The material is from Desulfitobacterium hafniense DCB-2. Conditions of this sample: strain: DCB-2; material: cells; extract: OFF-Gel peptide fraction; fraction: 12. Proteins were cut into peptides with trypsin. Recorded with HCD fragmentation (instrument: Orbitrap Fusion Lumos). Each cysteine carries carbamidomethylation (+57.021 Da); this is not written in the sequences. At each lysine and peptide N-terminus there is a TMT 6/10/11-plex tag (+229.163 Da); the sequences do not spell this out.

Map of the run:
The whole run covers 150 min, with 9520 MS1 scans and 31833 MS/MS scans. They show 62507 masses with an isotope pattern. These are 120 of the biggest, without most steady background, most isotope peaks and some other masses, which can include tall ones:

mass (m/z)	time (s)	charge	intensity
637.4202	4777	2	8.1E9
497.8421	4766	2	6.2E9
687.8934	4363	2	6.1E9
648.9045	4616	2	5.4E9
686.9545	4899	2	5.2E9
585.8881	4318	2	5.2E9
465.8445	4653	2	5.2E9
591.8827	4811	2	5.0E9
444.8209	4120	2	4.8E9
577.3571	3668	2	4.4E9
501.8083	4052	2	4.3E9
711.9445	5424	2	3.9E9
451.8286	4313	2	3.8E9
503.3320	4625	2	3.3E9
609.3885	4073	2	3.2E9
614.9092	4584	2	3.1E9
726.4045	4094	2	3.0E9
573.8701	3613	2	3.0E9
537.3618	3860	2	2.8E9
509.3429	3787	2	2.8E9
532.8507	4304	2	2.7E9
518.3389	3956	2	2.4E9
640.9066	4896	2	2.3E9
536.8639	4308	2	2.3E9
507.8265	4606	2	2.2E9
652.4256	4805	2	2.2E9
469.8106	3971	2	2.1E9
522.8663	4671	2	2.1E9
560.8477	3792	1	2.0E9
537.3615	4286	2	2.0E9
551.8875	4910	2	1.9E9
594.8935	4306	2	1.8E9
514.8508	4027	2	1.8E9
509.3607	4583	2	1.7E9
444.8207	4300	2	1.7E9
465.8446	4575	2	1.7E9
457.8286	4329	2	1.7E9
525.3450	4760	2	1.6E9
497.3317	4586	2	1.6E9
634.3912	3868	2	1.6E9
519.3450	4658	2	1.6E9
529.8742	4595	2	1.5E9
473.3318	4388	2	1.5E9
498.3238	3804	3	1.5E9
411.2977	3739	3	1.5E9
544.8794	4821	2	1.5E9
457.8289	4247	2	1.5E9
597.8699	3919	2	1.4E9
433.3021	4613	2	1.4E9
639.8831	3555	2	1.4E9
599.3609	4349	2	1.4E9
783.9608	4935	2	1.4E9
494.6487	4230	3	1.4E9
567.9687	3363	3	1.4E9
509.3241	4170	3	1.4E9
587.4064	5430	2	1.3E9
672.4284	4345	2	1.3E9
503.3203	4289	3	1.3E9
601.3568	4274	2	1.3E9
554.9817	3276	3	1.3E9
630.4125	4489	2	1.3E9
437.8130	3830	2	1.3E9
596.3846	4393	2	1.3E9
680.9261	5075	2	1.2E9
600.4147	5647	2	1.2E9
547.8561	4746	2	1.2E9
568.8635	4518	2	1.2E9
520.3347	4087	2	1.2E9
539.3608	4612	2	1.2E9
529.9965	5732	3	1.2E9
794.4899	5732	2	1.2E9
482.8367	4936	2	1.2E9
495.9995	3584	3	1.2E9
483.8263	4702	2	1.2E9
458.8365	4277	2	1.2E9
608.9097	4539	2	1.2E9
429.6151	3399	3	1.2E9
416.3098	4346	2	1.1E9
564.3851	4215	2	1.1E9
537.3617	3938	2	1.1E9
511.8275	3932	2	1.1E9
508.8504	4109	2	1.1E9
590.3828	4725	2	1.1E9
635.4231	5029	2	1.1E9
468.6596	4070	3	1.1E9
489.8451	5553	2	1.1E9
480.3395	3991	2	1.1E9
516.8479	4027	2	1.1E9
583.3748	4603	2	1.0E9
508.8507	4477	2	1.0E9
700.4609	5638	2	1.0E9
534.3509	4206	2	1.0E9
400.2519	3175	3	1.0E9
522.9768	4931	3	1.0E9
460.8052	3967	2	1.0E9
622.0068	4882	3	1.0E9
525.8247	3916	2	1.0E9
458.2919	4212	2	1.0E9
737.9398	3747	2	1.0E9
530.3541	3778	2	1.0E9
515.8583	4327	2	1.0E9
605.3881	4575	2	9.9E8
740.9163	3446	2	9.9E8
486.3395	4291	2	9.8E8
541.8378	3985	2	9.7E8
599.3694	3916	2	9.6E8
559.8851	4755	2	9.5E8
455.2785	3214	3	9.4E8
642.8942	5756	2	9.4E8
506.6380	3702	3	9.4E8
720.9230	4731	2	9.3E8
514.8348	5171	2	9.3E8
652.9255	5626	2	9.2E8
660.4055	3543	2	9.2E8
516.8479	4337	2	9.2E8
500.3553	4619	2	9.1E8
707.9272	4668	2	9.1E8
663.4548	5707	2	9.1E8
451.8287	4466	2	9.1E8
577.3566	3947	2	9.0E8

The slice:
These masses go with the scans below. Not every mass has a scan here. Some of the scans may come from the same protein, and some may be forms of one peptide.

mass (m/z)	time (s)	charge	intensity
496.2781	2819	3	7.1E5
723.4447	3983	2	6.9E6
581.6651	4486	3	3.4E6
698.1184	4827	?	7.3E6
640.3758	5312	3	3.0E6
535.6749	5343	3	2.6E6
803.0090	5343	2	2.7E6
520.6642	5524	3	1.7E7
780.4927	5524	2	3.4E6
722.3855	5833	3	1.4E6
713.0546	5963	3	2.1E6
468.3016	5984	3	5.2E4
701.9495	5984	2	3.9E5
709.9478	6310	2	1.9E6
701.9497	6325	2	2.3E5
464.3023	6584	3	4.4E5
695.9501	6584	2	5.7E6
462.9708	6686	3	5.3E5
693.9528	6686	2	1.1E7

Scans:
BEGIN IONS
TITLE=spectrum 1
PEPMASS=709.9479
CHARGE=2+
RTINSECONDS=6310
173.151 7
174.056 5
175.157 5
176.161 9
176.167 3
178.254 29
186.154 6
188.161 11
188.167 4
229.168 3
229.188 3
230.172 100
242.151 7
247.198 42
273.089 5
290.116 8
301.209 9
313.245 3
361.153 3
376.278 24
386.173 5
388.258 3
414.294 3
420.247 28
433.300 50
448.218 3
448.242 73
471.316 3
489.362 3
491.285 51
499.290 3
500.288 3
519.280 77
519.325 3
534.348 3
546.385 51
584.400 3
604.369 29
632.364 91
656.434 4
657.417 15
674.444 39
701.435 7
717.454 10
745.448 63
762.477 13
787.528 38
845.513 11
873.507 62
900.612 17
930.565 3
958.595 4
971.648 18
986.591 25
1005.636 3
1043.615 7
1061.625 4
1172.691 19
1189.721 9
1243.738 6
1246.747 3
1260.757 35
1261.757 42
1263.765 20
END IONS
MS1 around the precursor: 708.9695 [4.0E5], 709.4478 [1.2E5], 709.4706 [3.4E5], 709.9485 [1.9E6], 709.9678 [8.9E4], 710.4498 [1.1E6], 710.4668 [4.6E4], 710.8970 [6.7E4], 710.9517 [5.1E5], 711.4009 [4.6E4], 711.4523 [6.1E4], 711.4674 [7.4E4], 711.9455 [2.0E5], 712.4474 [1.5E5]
Proposed peptide: W(+31.99)ALLQLGK 90%
Matched peaks: 376.278 = y1; 433.300 = y2; 546.385 = y3; 674.444 = y4; 787.528 = y5; 900.612 = y6; 971.648 = y7; 448.242 = b1; 519.280 = b2; 632.364 = b3; 745.448 = b4; 873.507 = b5; 986.591 = b6; 1043.615 = b7; 656.434 = y4-H2O; 657.417 = y4-NH3; 420.247 = a1; 491.285 = a2; 604.369 = a3; 717.454 = a4; 845.513 = a5; 958.595 = a6; 701.435 = parent-NH3++; 242.151 = internal LQ; 230.172 = whole tag

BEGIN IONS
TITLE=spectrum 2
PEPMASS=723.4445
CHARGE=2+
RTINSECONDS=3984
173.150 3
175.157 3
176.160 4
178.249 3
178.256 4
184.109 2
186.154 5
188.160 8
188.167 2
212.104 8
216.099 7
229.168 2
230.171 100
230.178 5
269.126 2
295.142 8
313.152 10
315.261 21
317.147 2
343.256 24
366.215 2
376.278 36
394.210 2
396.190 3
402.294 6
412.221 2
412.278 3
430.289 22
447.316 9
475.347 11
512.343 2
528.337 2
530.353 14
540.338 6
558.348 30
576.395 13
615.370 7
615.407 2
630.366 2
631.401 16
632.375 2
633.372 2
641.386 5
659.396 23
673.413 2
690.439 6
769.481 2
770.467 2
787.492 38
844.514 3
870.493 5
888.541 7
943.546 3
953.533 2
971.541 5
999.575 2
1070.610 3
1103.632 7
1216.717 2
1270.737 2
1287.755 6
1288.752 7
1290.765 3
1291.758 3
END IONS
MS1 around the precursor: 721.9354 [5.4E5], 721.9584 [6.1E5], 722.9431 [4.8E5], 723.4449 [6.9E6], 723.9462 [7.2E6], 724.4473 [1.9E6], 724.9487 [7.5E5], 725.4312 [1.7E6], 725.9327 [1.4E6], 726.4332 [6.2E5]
Proposed peptide: LSQTPNTVK 99%
Matched peaks: 376.278 = y1; 475.347 = y2; 576.395 = y3; 690.439 = y4; 787.492 = y5; 888.541 = y6; 1103.632 = y8; 343.256 = b1; 430.289 = b2; 558.348 = b3; 659.396 = b4; 870.493 = b6; 971.541 = b7; 1070.610 = b8; 673.413 = y4-NH3; 769.481 = y5-H2O; 770.467 = y5-NH3; 999.575 = y7-NH3; 412.278 = b2-H2O; 540.338 = b3-H2O; 641.386 = b4-H2O; 953.533 = b7-H2O; 315.261 = a1; 402.294 = a2; 530.353 = a3; 631.401 = a4; 943.546 = a7; 184.109 = internal PN-CO; 212.104 = internal PN; 216.099 = internal SQ; 295.142 = internal TPN-H2O; 313.152 = internal TPN; 317.147 = internal SQT; 412.221 = internal PNTV; 230.171 = whole tag

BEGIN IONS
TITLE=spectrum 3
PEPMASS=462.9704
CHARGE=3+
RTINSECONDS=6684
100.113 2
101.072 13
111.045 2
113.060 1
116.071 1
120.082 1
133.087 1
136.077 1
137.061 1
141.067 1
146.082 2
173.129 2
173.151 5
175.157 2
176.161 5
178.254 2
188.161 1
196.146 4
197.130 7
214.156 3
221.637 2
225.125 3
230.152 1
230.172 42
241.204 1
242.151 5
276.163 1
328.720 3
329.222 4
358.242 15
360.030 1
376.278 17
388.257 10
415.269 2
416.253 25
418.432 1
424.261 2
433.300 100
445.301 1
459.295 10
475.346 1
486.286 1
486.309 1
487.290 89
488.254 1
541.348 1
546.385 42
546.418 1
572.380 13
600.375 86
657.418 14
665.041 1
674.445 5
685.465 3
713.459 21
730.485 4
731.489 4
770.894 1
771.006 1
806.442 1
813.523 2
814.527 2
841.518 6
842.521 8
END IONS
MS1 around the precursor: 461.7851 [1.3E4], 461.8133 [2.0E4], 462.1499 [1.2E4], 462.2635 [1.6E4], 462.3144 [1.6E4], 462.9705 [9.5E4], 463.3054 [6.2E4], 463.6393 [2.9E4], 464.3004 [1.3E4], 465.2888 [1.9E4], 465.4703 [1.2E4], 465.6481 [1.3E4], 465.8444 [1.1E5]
Against scan 1, this peptide measures about 31.99 Da lighter. Shared peaks include that scan's y1, y2, y3 and y4. Moved by the same mass: scan 1's b1 to 416.253, b2 to 487.290, b3 to 600.375, b4 to 713.459, b5 to 841.518.
Proposed peptide: WALLQLGK 99%
Matched peaks: 376.278 = y1; 433.300 = y2; 546.385 = y3; 674.445 = y4; 416.253 = b1; 487.290 = b2; 600.375 = b3; 713.459 = b4; 841.518 = b5; 657.418 = y4-NH3; 388.257 = a1; 459.295 = a2; 572.380 = a3; 685.465 = a4; 813.523 = a5; 214.156 = internal LQ-CO; 242.151 = internal LQ; 101.072 = immonium Q; 230.172 = whole tag

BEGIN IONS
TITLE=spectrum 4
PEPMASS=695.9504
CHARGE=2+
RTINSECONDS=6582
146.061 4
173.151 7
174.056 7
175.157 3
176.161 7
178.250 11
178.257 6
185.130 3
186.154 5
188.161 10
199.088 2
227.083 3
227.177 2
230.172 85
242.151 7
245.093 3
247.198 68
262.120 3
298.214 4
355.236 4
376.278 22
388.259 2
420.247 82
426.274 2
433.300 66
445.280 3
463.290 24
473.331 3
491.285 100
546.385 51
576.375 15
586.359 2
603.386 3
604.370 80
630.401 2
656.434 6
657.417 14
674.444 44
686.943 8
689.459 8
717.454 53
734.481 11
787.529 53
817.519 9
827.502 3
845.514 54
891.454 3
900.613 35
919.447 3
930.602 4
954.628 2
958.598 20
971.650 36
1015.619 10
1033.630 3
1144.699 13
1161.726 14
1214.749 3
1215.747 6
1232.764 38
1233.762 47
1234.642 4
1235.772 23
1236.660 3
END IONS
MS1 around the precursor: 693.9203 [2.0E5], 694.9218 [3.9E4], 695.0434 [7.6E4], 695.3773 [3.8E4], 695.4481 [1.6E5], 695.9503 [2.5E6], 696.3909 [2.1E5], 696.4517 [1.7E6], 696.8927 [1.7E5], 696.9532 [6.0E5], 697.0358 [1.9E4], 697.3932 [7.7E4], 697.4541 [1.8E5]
Compared with scan 3, the neutral mass is about 4.00 Da heavier. Recurring here: scan 3's y1, y2, y3 and y4. Moved by the same mass: scan 3's b1 to 420.247, b2 to 491.285, b3 to 604.370, b4 to 717.454, b5 to 845.514.
Proposed peptide: W(+3.99)ALLQLGK 90%
Matched peaks: 376.278 = y1; 433.300 = y2; 546.385 = y3; 674.444 = y4; 787.529 = y5; 900.613 = y6; 971.650 = y7; 420.247 = b1; 491.285 = b2; 604.370 = b3; 717.454 = b4; 845.514 = b5; 958.598 = b6; 1015.619 = b7; 656.434 = y4-H2O; 657.417 = y4-NH3; 954.628 = y7-NH3; 586.359 = b3-H2O; 827.502 = b5-H2O; 463.290 = a2; 576.375 = a3; 689.459 = a4; 817.519 = a5; 930.602 = a6; 686.943 = parent-H2O++; 185.130 = internal AL; 227.177 = internal LL; 242.151 = internal LQ; 298.214 = internal ALL; 355.236 = internal LLQ; 426.274 = internal ALLQ; 230.172 = whole tag

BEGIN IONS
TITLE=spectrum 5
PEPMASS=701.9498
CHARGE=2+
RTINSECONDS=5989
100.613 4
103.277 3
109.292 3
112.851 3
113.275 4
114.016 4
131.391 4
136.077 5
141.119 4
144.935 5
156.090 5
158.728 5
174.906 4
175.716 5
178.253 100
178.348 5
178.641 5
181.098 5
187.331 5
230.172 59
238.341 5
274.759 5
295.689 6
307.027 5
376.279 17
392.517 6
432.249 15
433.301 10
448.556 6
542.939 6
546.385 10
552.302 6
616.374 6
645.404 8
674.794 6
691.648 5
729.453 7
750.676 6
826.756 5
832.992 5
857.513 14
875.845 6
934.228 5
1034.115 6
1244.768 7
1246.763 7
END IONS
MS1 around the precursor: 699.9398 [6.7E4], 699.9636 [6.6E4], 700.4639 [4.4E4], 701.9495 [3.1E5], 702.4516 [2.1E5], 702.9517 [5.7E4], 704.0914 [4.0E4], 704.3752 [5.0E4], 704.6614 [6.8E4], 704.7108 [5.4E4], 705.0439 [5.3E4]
Against scan 3, this peptide measures about 16.00 Da heavier. The peaks in common include that scan's y1, y2 and y3. Shifted by that mass: that scan's b1 to 432.249, b3 to 616.374, b4 to 729.453, b5 to 857.513.
Proposed peptide: W(+15.99)ALLQLGK 90%
Matched peaks: 376.279 = y1; 433.301 = y2; 546.385 = y3; 432.249 = b1; 616.374 = b3; 729.453 = b4; 857.513 = b5; 230.172 = whole tag

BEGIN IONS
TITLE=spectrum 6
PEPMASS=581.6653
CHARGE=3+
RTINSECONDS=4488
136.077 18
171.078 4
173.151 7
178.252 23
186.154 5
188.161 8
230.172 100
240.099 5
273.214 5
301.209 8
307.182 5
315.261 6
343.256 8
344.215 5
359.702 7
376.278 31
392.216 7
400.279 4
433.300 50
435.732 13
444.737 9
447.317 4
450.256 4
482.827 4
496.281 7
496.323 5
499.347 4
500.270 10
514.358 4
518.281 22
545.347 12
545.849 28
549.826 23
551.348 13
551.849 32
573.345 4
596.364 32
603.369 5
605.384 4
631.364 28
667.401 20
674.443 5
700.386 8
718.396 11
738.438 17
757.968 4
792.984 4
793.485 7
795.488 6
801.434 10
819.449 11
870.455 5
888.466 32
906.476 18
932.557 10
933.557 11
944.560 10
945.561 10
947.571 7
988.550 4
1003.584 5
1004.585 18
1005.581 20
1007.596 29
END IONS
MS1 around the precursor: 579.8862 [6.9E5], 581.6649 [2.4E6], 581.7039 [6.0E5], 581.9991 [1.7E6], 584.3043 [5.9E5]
Proposed peptide: NSSLSTSVAAYGK 99%
Matched peaks: 376.278 = y1; 433.300 = y2; 596.364 = y3; 667.401 = y4; 738.438 = y5; 700.386 = y12++; 344.215 = b1; 518.281 = b3; 631.364 = b4; 718.396 = b5; 819.449 = b6; 906.476 = b7; 500.270 = b3-H2O; 801.434 = b6-H2O; 888.466 = b7-H2O; 603.369 = a4; 136.077 = immonium Y; 230.172 = whole tag

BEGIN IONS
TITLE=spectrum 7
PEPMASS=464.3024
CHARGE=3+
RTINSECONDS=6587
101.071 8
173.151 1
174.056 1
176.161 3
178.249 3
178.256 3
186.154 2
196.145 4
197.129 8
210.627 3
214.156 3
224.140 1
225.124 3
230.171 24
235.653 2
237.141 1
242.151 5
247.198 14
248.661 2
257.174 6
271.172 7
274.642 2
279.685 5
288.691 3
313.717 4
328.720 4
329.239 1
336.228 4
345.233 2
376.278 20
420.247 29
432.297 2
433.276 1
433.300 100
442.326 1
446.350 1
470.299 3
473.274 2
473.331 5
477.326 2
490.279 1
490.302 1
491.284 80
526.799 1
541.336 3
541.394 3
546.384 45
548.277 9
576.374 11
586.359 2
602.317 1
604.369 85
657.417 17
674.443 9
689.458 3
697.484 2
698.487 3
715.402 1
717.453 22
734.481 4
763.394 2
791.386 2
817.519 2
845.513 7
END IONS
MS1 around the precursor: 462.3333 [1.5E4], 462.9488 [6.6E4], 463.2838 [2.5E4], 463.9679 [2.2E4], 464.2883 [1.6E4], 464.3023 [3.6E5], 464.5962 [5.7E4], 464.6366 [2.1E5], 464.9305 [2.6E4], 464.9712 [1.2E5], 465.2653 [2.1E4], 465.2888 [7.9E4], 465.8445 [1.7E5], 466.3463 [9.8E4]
The same neutral mass as scan 4, at another charge and at about the same time. The peaks in common include that scan's b2, b3, b4, b5, y1, y2, y3 and y4.
Proposed peptide: W(+3.99)ALLQLGK 90%
Matched peaks: 376.278 = y1; 433.300 = y2; 546.384 = y3; 674.443 = y4; 420.247 = b1; 491.284 = b2; 604.369 = b3; 717.453 = b4; 845.513 = b5; 657.417 = y4-NH3; 473.274 = b2-H2O; 586.359 = b3-H2O; 576.374 = a3; 689.458 = a4; 817.519 = a5; 214.156 = internal LQ-CO; 242.151 = internal LQ; 101.071 = immonium Q; 230.171 = whole tag

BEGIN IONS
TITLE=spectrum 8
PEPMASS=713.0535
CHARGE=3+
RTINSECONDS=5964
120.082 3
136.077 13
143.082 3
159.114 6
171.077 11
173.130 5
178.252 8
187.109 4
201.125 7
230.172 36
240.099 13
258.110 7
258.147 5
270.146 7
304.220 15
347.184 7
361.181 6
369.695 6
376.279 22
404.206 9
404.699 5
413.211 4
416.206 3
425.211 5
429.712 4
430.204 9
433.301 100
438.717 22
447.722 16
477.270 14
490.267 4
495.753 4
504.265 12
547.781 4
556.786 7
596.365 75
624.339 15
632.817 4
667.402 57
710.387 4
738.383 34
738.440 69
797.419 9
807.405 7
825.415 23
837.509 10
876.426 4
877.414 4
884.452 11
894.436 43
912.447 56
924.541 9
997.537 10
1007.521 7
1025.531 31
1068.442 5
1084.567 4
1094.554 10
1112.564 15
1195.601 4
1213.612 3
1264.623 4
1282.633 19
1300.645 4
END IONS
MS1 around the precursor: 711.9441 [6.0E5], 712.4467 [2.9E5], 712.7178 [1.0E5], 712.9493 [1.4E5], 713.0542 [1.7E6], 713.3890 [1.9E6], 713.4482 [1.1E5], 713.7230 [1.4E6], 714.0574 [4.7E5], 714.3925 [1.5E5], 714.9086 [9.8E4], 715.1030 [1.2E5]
Compared with scan 6, the neutral mass is about 394.16 Da heavier. The peaks in common include scan 6's y1, y2, y3, y4 and y5. Shifted by that mass: scan 6's b1 to 738.383 (b4 here), b3 to 912.447 (b6 here), b4 to 1025.531 (b7 here), b5 to 1112.564 (b8 here), b6 to 1213.612 (b9 here).
Proposed peptide: GW(+3.99)FNSSLSTSVAAYGK 90%
Matched peaks: 376.279 = y1; 433.301 = y2; 596.365 = y3; 667.402 = y4; 738.440 = y5; 837.509 = y6; 924.541 = y7; 477.270 = b2; 624.339 = b3; 738.383 = b4; 825.415 = b5; 912.447 = b6; 1025.531 = b7; 1112.564 = b8; 1213.612 = b9; 1300.645 = b10; 807.405 = b5-H2O; 894.436 = b6-H2O; 1007.521 = b7-H2O; 1094.554 = b8-H2O; 1195.601 = b9-H2O; 1282.633 = b10-H2O; 710.387 = a4; 797.419 = a5; 884.452 = a6; 997.537 = a7; 1084.567 = a8; 143.082 = internal AA; 159.114 = internal SV-CO; 173.130 = internal SL-CO; 187.109 = internal SV; 201.125 = internal SL; 258.147 = internal SVA; 120.082 = immonium F; 136.077 = immonium Y; 230.172 = whole tag

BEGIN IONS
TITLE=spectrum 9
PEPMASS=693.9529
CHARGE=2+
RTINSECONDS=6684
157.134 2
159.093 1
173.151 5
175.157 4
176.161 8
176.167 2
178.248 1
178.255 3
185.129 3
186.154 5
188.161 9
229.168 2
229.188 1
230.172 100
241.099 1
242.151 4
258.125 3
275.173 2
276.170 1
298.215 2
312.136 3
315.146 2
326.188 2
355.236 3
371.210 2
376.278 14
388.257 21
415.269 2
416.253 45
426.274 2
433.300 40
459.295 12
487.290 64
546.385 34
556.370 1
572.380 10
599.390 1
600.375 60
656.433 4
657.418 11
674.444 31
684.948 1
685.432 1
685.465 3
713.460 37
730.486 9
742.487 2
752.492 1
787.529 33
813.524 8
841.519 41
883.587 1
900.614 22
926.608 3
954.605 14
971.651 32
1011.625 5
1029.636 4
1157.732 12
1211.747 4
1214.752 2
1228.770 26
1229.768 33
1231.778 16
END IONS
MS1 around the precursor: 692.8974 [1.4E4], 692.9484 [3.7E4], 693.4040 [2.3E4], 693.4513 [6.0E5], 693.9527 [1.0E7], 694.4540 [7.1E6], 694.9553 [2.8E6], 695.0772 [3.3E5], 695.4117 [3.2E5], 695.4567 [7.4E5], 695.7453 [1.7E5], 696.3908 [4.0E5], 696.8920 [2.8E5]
Same neutral mass as scan 3, in a different charge state and at about the same time. Recurring here: scan 3's b2, b3, b4, b5, y1, y2, y3 and y4.
Proposed peptide: WALLQLGK 99%
Matched peaks: 376.278 = y1; 433.300 = y2; 546.385 = y3; 674.444 = y4; 787.529 = y5; 900.614 = y6; 971.651 = y7; 416.253 = b1; 487.290 = b2; 600.375 = b3; 713.460 = b4; 841.519 = b5; 954.605 = b6; 1011.625 = b7; 656.433 = y4-H2O; 657.418 = y4-NH3; 883.587 = y6-NH3; 388.257 = a1; 459.295 = a2; 572.380 = a3; 685.465 = a4; 813.524 = a5; 926.608 = a6; 684.948 = parent-H2O++; 685.432 = parent-NH3++; 157.134 = internal AL-CO; 185.129 = internal AL; 242.151 = internal LQ; 298.215 = internal ALL; 355.236 = internal LLQ; 426.274 = internal ALLQ; 159.093 = immonium W; 230.172 = whole tag

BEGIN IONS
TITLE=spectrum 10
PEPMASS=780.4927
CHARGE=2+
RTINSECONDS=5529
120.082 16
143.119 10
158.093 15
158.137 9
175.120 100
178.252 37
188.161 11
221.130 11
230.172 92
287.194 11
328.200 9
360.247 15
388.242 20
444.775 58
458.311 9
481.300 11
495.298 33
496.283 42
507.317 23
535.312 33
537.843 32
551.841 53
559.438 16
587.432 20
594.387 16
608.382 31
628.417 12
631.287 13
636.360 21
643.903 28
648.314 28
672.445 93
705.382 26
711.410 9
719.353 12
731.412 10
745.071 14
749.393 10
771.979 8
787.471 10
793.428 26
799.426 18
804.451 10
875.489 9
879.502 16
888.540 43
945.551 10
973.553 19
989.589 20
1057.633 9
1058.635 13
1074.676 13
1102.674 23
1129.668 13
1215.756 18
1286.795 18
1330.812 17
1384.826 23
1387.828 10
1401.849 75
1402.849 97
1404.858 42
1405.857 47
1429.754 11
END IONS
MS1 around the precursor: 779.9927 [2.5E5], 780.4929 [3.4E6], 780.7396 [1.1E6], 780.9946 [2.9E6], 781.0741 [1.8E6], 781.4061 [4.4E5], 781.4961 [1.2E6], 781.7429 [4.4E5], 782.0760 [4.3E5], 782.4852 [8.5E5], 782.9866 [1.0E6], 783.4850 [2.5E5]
Proposed peptide: KWDTLLAVR 99%
Matched peaks: 175.120 = y1; 458.311 = y4; 672.445 = y6; 787.471 = y7; 973.553 = y8; 587.432 = b1; 888.540 = b3; 989.589 = b4; 495.298 = b4++; 1102.674 = b5; 551.841 = b5++; 1215.756 = b6; 608.382 = b6++; 1286.795 = b7; 643.903 = b7++; 158.093 = y1-NH3; 328.200 = y3-NH3; 559.438 = a1; 1074.676 = a5; 771.979 = parent-NH3++; 230.172 = whole tag

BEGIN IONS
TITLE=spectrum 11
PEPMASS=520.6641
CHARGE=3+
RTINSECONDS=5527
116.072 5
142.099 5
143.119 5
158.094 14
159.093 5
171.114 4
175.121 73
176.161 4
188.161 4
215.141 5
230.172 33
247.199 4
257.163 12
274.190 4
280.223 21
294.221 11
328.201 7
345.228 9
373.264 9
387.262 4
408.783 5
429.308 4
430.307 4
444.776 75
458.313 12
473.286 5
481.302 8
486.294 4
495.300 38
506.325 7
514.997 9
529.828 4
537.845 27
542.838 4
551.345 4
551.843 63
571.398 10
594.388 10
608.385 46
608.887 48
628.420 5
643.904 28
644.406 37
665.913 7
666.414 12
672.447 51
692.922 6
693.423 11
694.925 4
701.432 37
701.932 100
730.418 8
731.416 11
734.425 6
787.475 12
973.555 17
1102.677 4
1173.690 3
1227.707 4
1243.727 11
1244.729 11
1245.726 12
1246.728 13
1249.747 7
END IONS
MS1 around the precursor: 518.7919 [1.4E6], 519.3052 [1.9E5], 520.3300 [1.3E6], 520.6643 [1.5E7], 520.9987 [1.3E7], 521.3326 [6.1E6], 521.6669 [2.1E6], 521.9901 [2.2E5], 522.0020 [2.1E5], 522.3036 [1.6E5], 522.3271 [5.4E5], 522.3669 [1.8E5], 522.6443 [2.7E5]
The same neutral mass as scan 10, in a different charge state and at about the same time. Recurring here: scan 10's b5++, b6++, b7++, y1, y4, y6, y7 and y8.
Proposed peptide: KWDTLLAVR 99%
Matched peaks: 175.121 = y1; 274.190 = y2; 345.228 = y3; 458.313 = y4; 571.398 = y5; 672.447 = y6; 787.475 = y7; 973.555 = y8; 294.221 = b1++; 387.262 = b2++; 444.776 = b3++; 495.300 = b4++; 1102.677 = b5; 551.843 = b5++; 608.385 = b6++; 643.904 = b7++; 158.094 = y1-NH3; 257.163 = y2-NH3; 328.201 = y3-NH3; 486.294 = b4-H2O++; 542.838 = b5-H2O++; 143.119 = internal AV-CO; 171.114 = internal AV; 215.141 = internal TL; 159.093 = immonium W; 230.172 = whole tag; 608.887 = b6++ isotope; 644.406 = b7++ isotope

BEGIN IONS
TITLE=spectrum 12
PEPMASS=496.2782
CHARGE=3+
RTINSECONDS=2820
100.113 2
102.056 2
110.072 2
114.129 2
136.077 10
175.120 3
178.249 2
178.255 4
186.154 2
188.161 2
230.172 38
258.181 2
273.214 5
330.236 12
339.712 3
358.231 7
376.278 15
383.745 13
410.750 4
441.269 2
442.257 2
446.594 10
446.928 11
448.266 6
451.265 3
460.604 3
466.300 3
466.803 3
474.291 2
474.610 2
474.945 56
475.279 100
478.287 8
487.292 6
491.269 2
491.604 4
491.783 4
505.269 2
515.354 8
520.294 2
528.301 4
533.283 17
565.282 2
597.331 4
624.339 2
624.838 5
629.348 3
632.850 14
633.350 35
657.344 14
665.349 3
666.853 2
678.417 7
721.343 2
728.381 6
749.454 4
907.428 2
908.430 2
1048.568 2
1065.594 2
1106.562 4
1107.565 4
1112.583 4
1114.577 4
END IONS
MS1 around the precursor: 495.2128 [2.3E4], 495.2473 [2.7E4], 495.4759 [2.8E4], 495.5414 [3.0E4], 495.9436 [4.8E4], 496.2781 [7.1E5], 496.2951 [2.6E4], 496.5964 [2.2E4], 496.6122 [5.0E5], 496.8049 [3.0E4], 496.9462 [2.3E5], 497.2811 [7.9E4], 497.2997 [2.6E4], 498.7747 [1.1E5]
Proposed peptide: QM(+15.99)SEAYRK 99%
Matched peaks: 376.278 = y1; 383.745 = y4++; 448.266 = y5++; 491.783 = y6++; 358.231 = b1; 505.269 = b2; 721.343 = b4; 515.354 = y2-NH3; 258.181 = y2-NH3++; 678.417 = y3-NH3; 339.712 = y3-NH3++; 749.454 = y4-NH3; 1065.594 = y7-CH4SO; 441.269 = b2-CH4SO; 528.301 = b3-CH4SO; 657.344 = b4-CH4SO; 728.381 = b5-CH4SO; 330.236 = a1; 474.945 = parent-CH4SO+++; 102.056 = immonium E; 136.077 = immonium Y; 230.172 = whole tag

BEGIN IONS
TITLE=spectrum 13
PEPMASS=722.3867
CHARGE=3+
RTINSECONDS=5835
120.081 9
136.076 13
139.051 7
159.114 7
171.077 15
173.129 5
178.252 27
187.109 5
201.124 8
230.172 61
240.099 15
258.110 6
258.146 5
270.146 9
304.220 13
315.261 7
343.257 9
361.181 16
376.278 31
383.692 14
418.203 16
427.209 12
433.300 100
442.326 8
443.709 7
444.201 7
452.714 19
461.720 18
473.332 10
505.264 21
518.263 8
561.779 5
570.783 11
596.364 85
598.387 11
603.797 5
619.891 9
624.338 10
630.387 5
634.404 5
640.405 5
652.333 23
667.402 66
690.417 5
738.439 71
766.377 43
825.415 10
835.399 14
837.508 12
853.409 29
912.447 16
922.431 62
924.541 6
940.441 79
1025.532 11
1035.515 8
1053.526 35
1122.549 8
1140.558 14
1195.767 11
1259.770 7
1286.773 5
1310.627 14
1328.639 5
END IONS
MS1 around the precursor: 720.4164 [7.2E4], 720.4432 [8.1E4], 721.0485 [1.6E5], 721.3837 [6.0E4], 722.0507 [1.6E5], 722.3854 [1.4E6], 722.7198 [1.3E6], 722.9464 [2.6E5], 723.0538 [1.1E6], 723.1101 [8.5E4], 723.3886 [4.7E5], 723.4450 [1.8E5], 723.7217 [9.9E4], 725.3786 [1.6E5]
Relative to scan 8, this peptide measures about 28.00 Da heavier. Shared peaks include that scan's y1, y2, y3, y4, y5, y6 and y7. Shifted by that mass: scan 8's b2 to 505.264, b3 to 652.333, b4 to 766.377, b5 to 853.409, b6 to 940.441.
Proposed peptide: GW(+31.99)FNSSLSTSVAAYGK 90%
Matched peaks: 376.278 = y1; 433.300 = y2; 596.364 = y3; 667.402 = y4; 738.439 = y5; 837.508 = y6; 924.541 = y7; 505.264 = b2; 652.333 = b3; 766.377 = b4; 853.409 = b5; 940.441 = b6; 1053.526 = b7; 1140.558 = b8; 1328.639 = b10; 835.399 = b5-H2O; 922.431 = b6-H2O; 1035.515 = b7-H2O; 1122.549 = b8-H2O; 1310.627 = b10-H2O; 624.338 = a3; 825.415 = a5; 912.447 = a6; 1025.532 = a7; 159.114 = internal SV-CO; 173.129 = internal SL-CO; 187.109 = internal SV; 201.124 = internal SL; 258.146 = internal SVA; 120.081 = immonium F; 136.076 = immonium Y; 230.172 = whole tag

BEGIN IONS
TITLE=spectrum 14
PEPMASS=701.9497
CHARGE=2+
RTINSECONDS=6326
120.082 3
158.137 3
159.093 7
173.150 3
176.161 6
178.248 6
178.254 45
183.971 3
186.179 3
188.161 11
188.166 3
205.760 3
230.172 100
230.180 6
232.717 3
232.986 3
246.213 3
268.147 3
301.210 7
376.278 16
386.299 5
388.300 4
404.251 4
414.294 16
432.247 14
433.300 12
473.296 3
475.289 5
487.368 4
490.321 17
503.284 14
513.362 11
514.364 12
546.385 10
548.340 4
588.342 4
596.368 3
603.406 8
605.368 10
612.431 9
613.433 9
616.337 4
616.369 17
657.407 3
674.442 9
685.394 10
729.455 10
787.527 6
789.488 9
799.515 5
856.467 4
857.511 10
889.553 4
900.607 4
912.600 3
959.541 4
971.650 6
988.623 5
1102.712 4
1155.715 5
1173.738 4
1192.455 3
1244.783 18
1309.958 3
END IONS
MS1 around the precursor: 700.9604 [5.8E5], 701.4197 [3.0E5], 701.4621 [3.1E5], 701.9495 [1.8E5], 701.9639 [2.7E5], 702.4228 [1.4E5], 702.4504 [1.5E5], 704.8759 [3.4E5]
The same precursor as scan 5, but 6 min later. Recurring here: scan 5's b1, b3, b4, b5, y1, y2 and y3.
Proposed peptide: W(+15.99)ALLQLGK 90%
Matched peaks: 376.278 = y1; 433.300 = y2; 546.385 = y3; 674.442 = y4; 787.527 = y5; 900.607 = y6; 971.650 = y7; 432.247 = b1; 503.284 = b2; 616.369 = b3; 729.455 = b4; 857.511 = b5; 404.251 = a1; 475.289 = a2; 159.093 = immonium W; 230.172 = whole tag

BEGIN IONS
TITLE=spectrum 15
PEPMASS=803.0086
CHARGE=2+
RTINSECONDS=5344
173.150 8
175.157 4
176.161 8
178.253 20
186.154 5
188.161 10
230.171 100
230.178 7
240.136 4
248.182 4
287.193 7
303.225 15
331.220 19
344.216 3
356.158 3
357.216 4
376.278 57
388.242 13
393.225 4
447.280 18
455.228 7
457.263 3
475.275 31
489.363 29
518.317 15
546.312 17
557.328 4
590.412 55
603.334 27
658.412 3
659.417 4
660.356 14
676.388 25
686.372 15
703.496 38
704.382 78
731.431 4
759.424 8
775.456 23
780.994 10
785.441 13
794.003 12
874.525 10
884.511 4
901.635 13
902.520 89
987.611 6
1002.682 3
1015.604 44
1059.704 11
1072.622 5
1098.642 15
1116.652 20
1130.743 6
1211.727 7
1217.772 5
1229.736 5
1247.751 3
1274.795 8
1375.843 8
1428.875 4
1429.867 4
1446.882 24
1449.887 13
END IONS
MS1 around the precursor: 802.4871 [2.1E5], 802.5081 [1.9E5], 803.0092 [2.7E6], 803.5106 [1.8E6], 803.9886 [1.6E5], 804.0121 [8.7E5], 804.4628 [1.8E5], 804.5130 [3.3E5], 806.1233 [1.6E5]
Proposed peptide: TGSAGTVVITLK 99%
Matched peaks: 376.278 = y1; 489.363 = y2; 590.412 = y3; 703.496 = y4; 901.635 = y6; 1002.682 = y7; 1059.704 = y8; 1130.743 = y9; 1217.772 = y10; 1274.795 = y11; 331.220 = b1; 388.242 = b2; 475.275 = b3; 546.312 = b4; 603.334 = b5; 704.382 = b6; 902.520 = b8; 1015.604 = b9; 1116.652 = b10; 1229.736 = b11; 457.263 = b3-H2O; 686.372 = b6-H2O; 785.441 = b7-H2O; 884.511 = b8-H2O; 1098.642 = b10-H2O; 1211.727 = b11-H2O; 303.225 = a1; 447.280 = a3; 518.317 = a4; 676.388 = a6; 874.525 = a8; 987.611 = a9; 794.003 = parent-H2O++; 357.216 = internal GTVV; 230.171 = whole tag

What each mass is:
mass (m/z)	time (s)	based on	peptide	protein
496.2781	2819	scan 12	QM(+15.99)SEAYRK	ileS
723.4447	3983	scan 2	LSQTPNTVK	Peptidase M24 (B8FWU0)
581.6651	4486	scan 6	NSSLSTSVAAYGK	ileS
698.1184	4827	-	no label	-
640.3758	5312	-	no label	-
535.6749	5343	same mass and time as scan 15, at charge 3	TGSAGTVVITLK	Peptidase M24 (B8FWU0)
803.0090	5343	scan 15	TGSAGTVVITLK	Peptidase M24 (B8FWU0)
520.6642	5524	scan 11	KWDTLLAVR	ileS
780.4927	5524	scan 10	KWDTLLAVR	ileS
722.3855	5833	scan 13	GW(+31.99)FNSSLSTSVAAYGK	ileS
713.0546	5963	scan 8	GW(+3.99)FNSSLSTSVAAYGK	ileS
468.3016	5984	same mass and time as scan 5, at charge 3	W(+15.99)ALLQLGK	ileS
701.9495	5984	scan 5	W(+15.99)ALLQLGK	ileS
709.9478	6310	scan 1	W(+31.99)ALLQLGK	ileS
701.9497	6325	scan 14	W(+15.99)ALLQLGK	ileS
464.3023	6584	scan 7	W(+3.99)ALLQLGK	ileS
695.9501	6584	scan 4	W(+3.99)ALLQLGK	ileS
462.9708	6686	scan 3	WALLQLGK	ileS
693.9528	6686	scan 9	WALLQLGK	ileS

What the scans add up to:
- Scans 1, 3, 4, 5, 6, 7, 8, 9, 10, 11, 12, 13 and 14: 5 peptides of Isoleucine--tRNA ligase (ileS, B8FT35). These scans cover residues 560-575, 639-646, 679-686 and 799-807 of its 922 residues.
- Scans 2 and 15: 2 peptides of Peptidase M24 (Dhaf_4587, B8FWU0). These scans cover residues 49-60 and 484-492 of its 590 residues.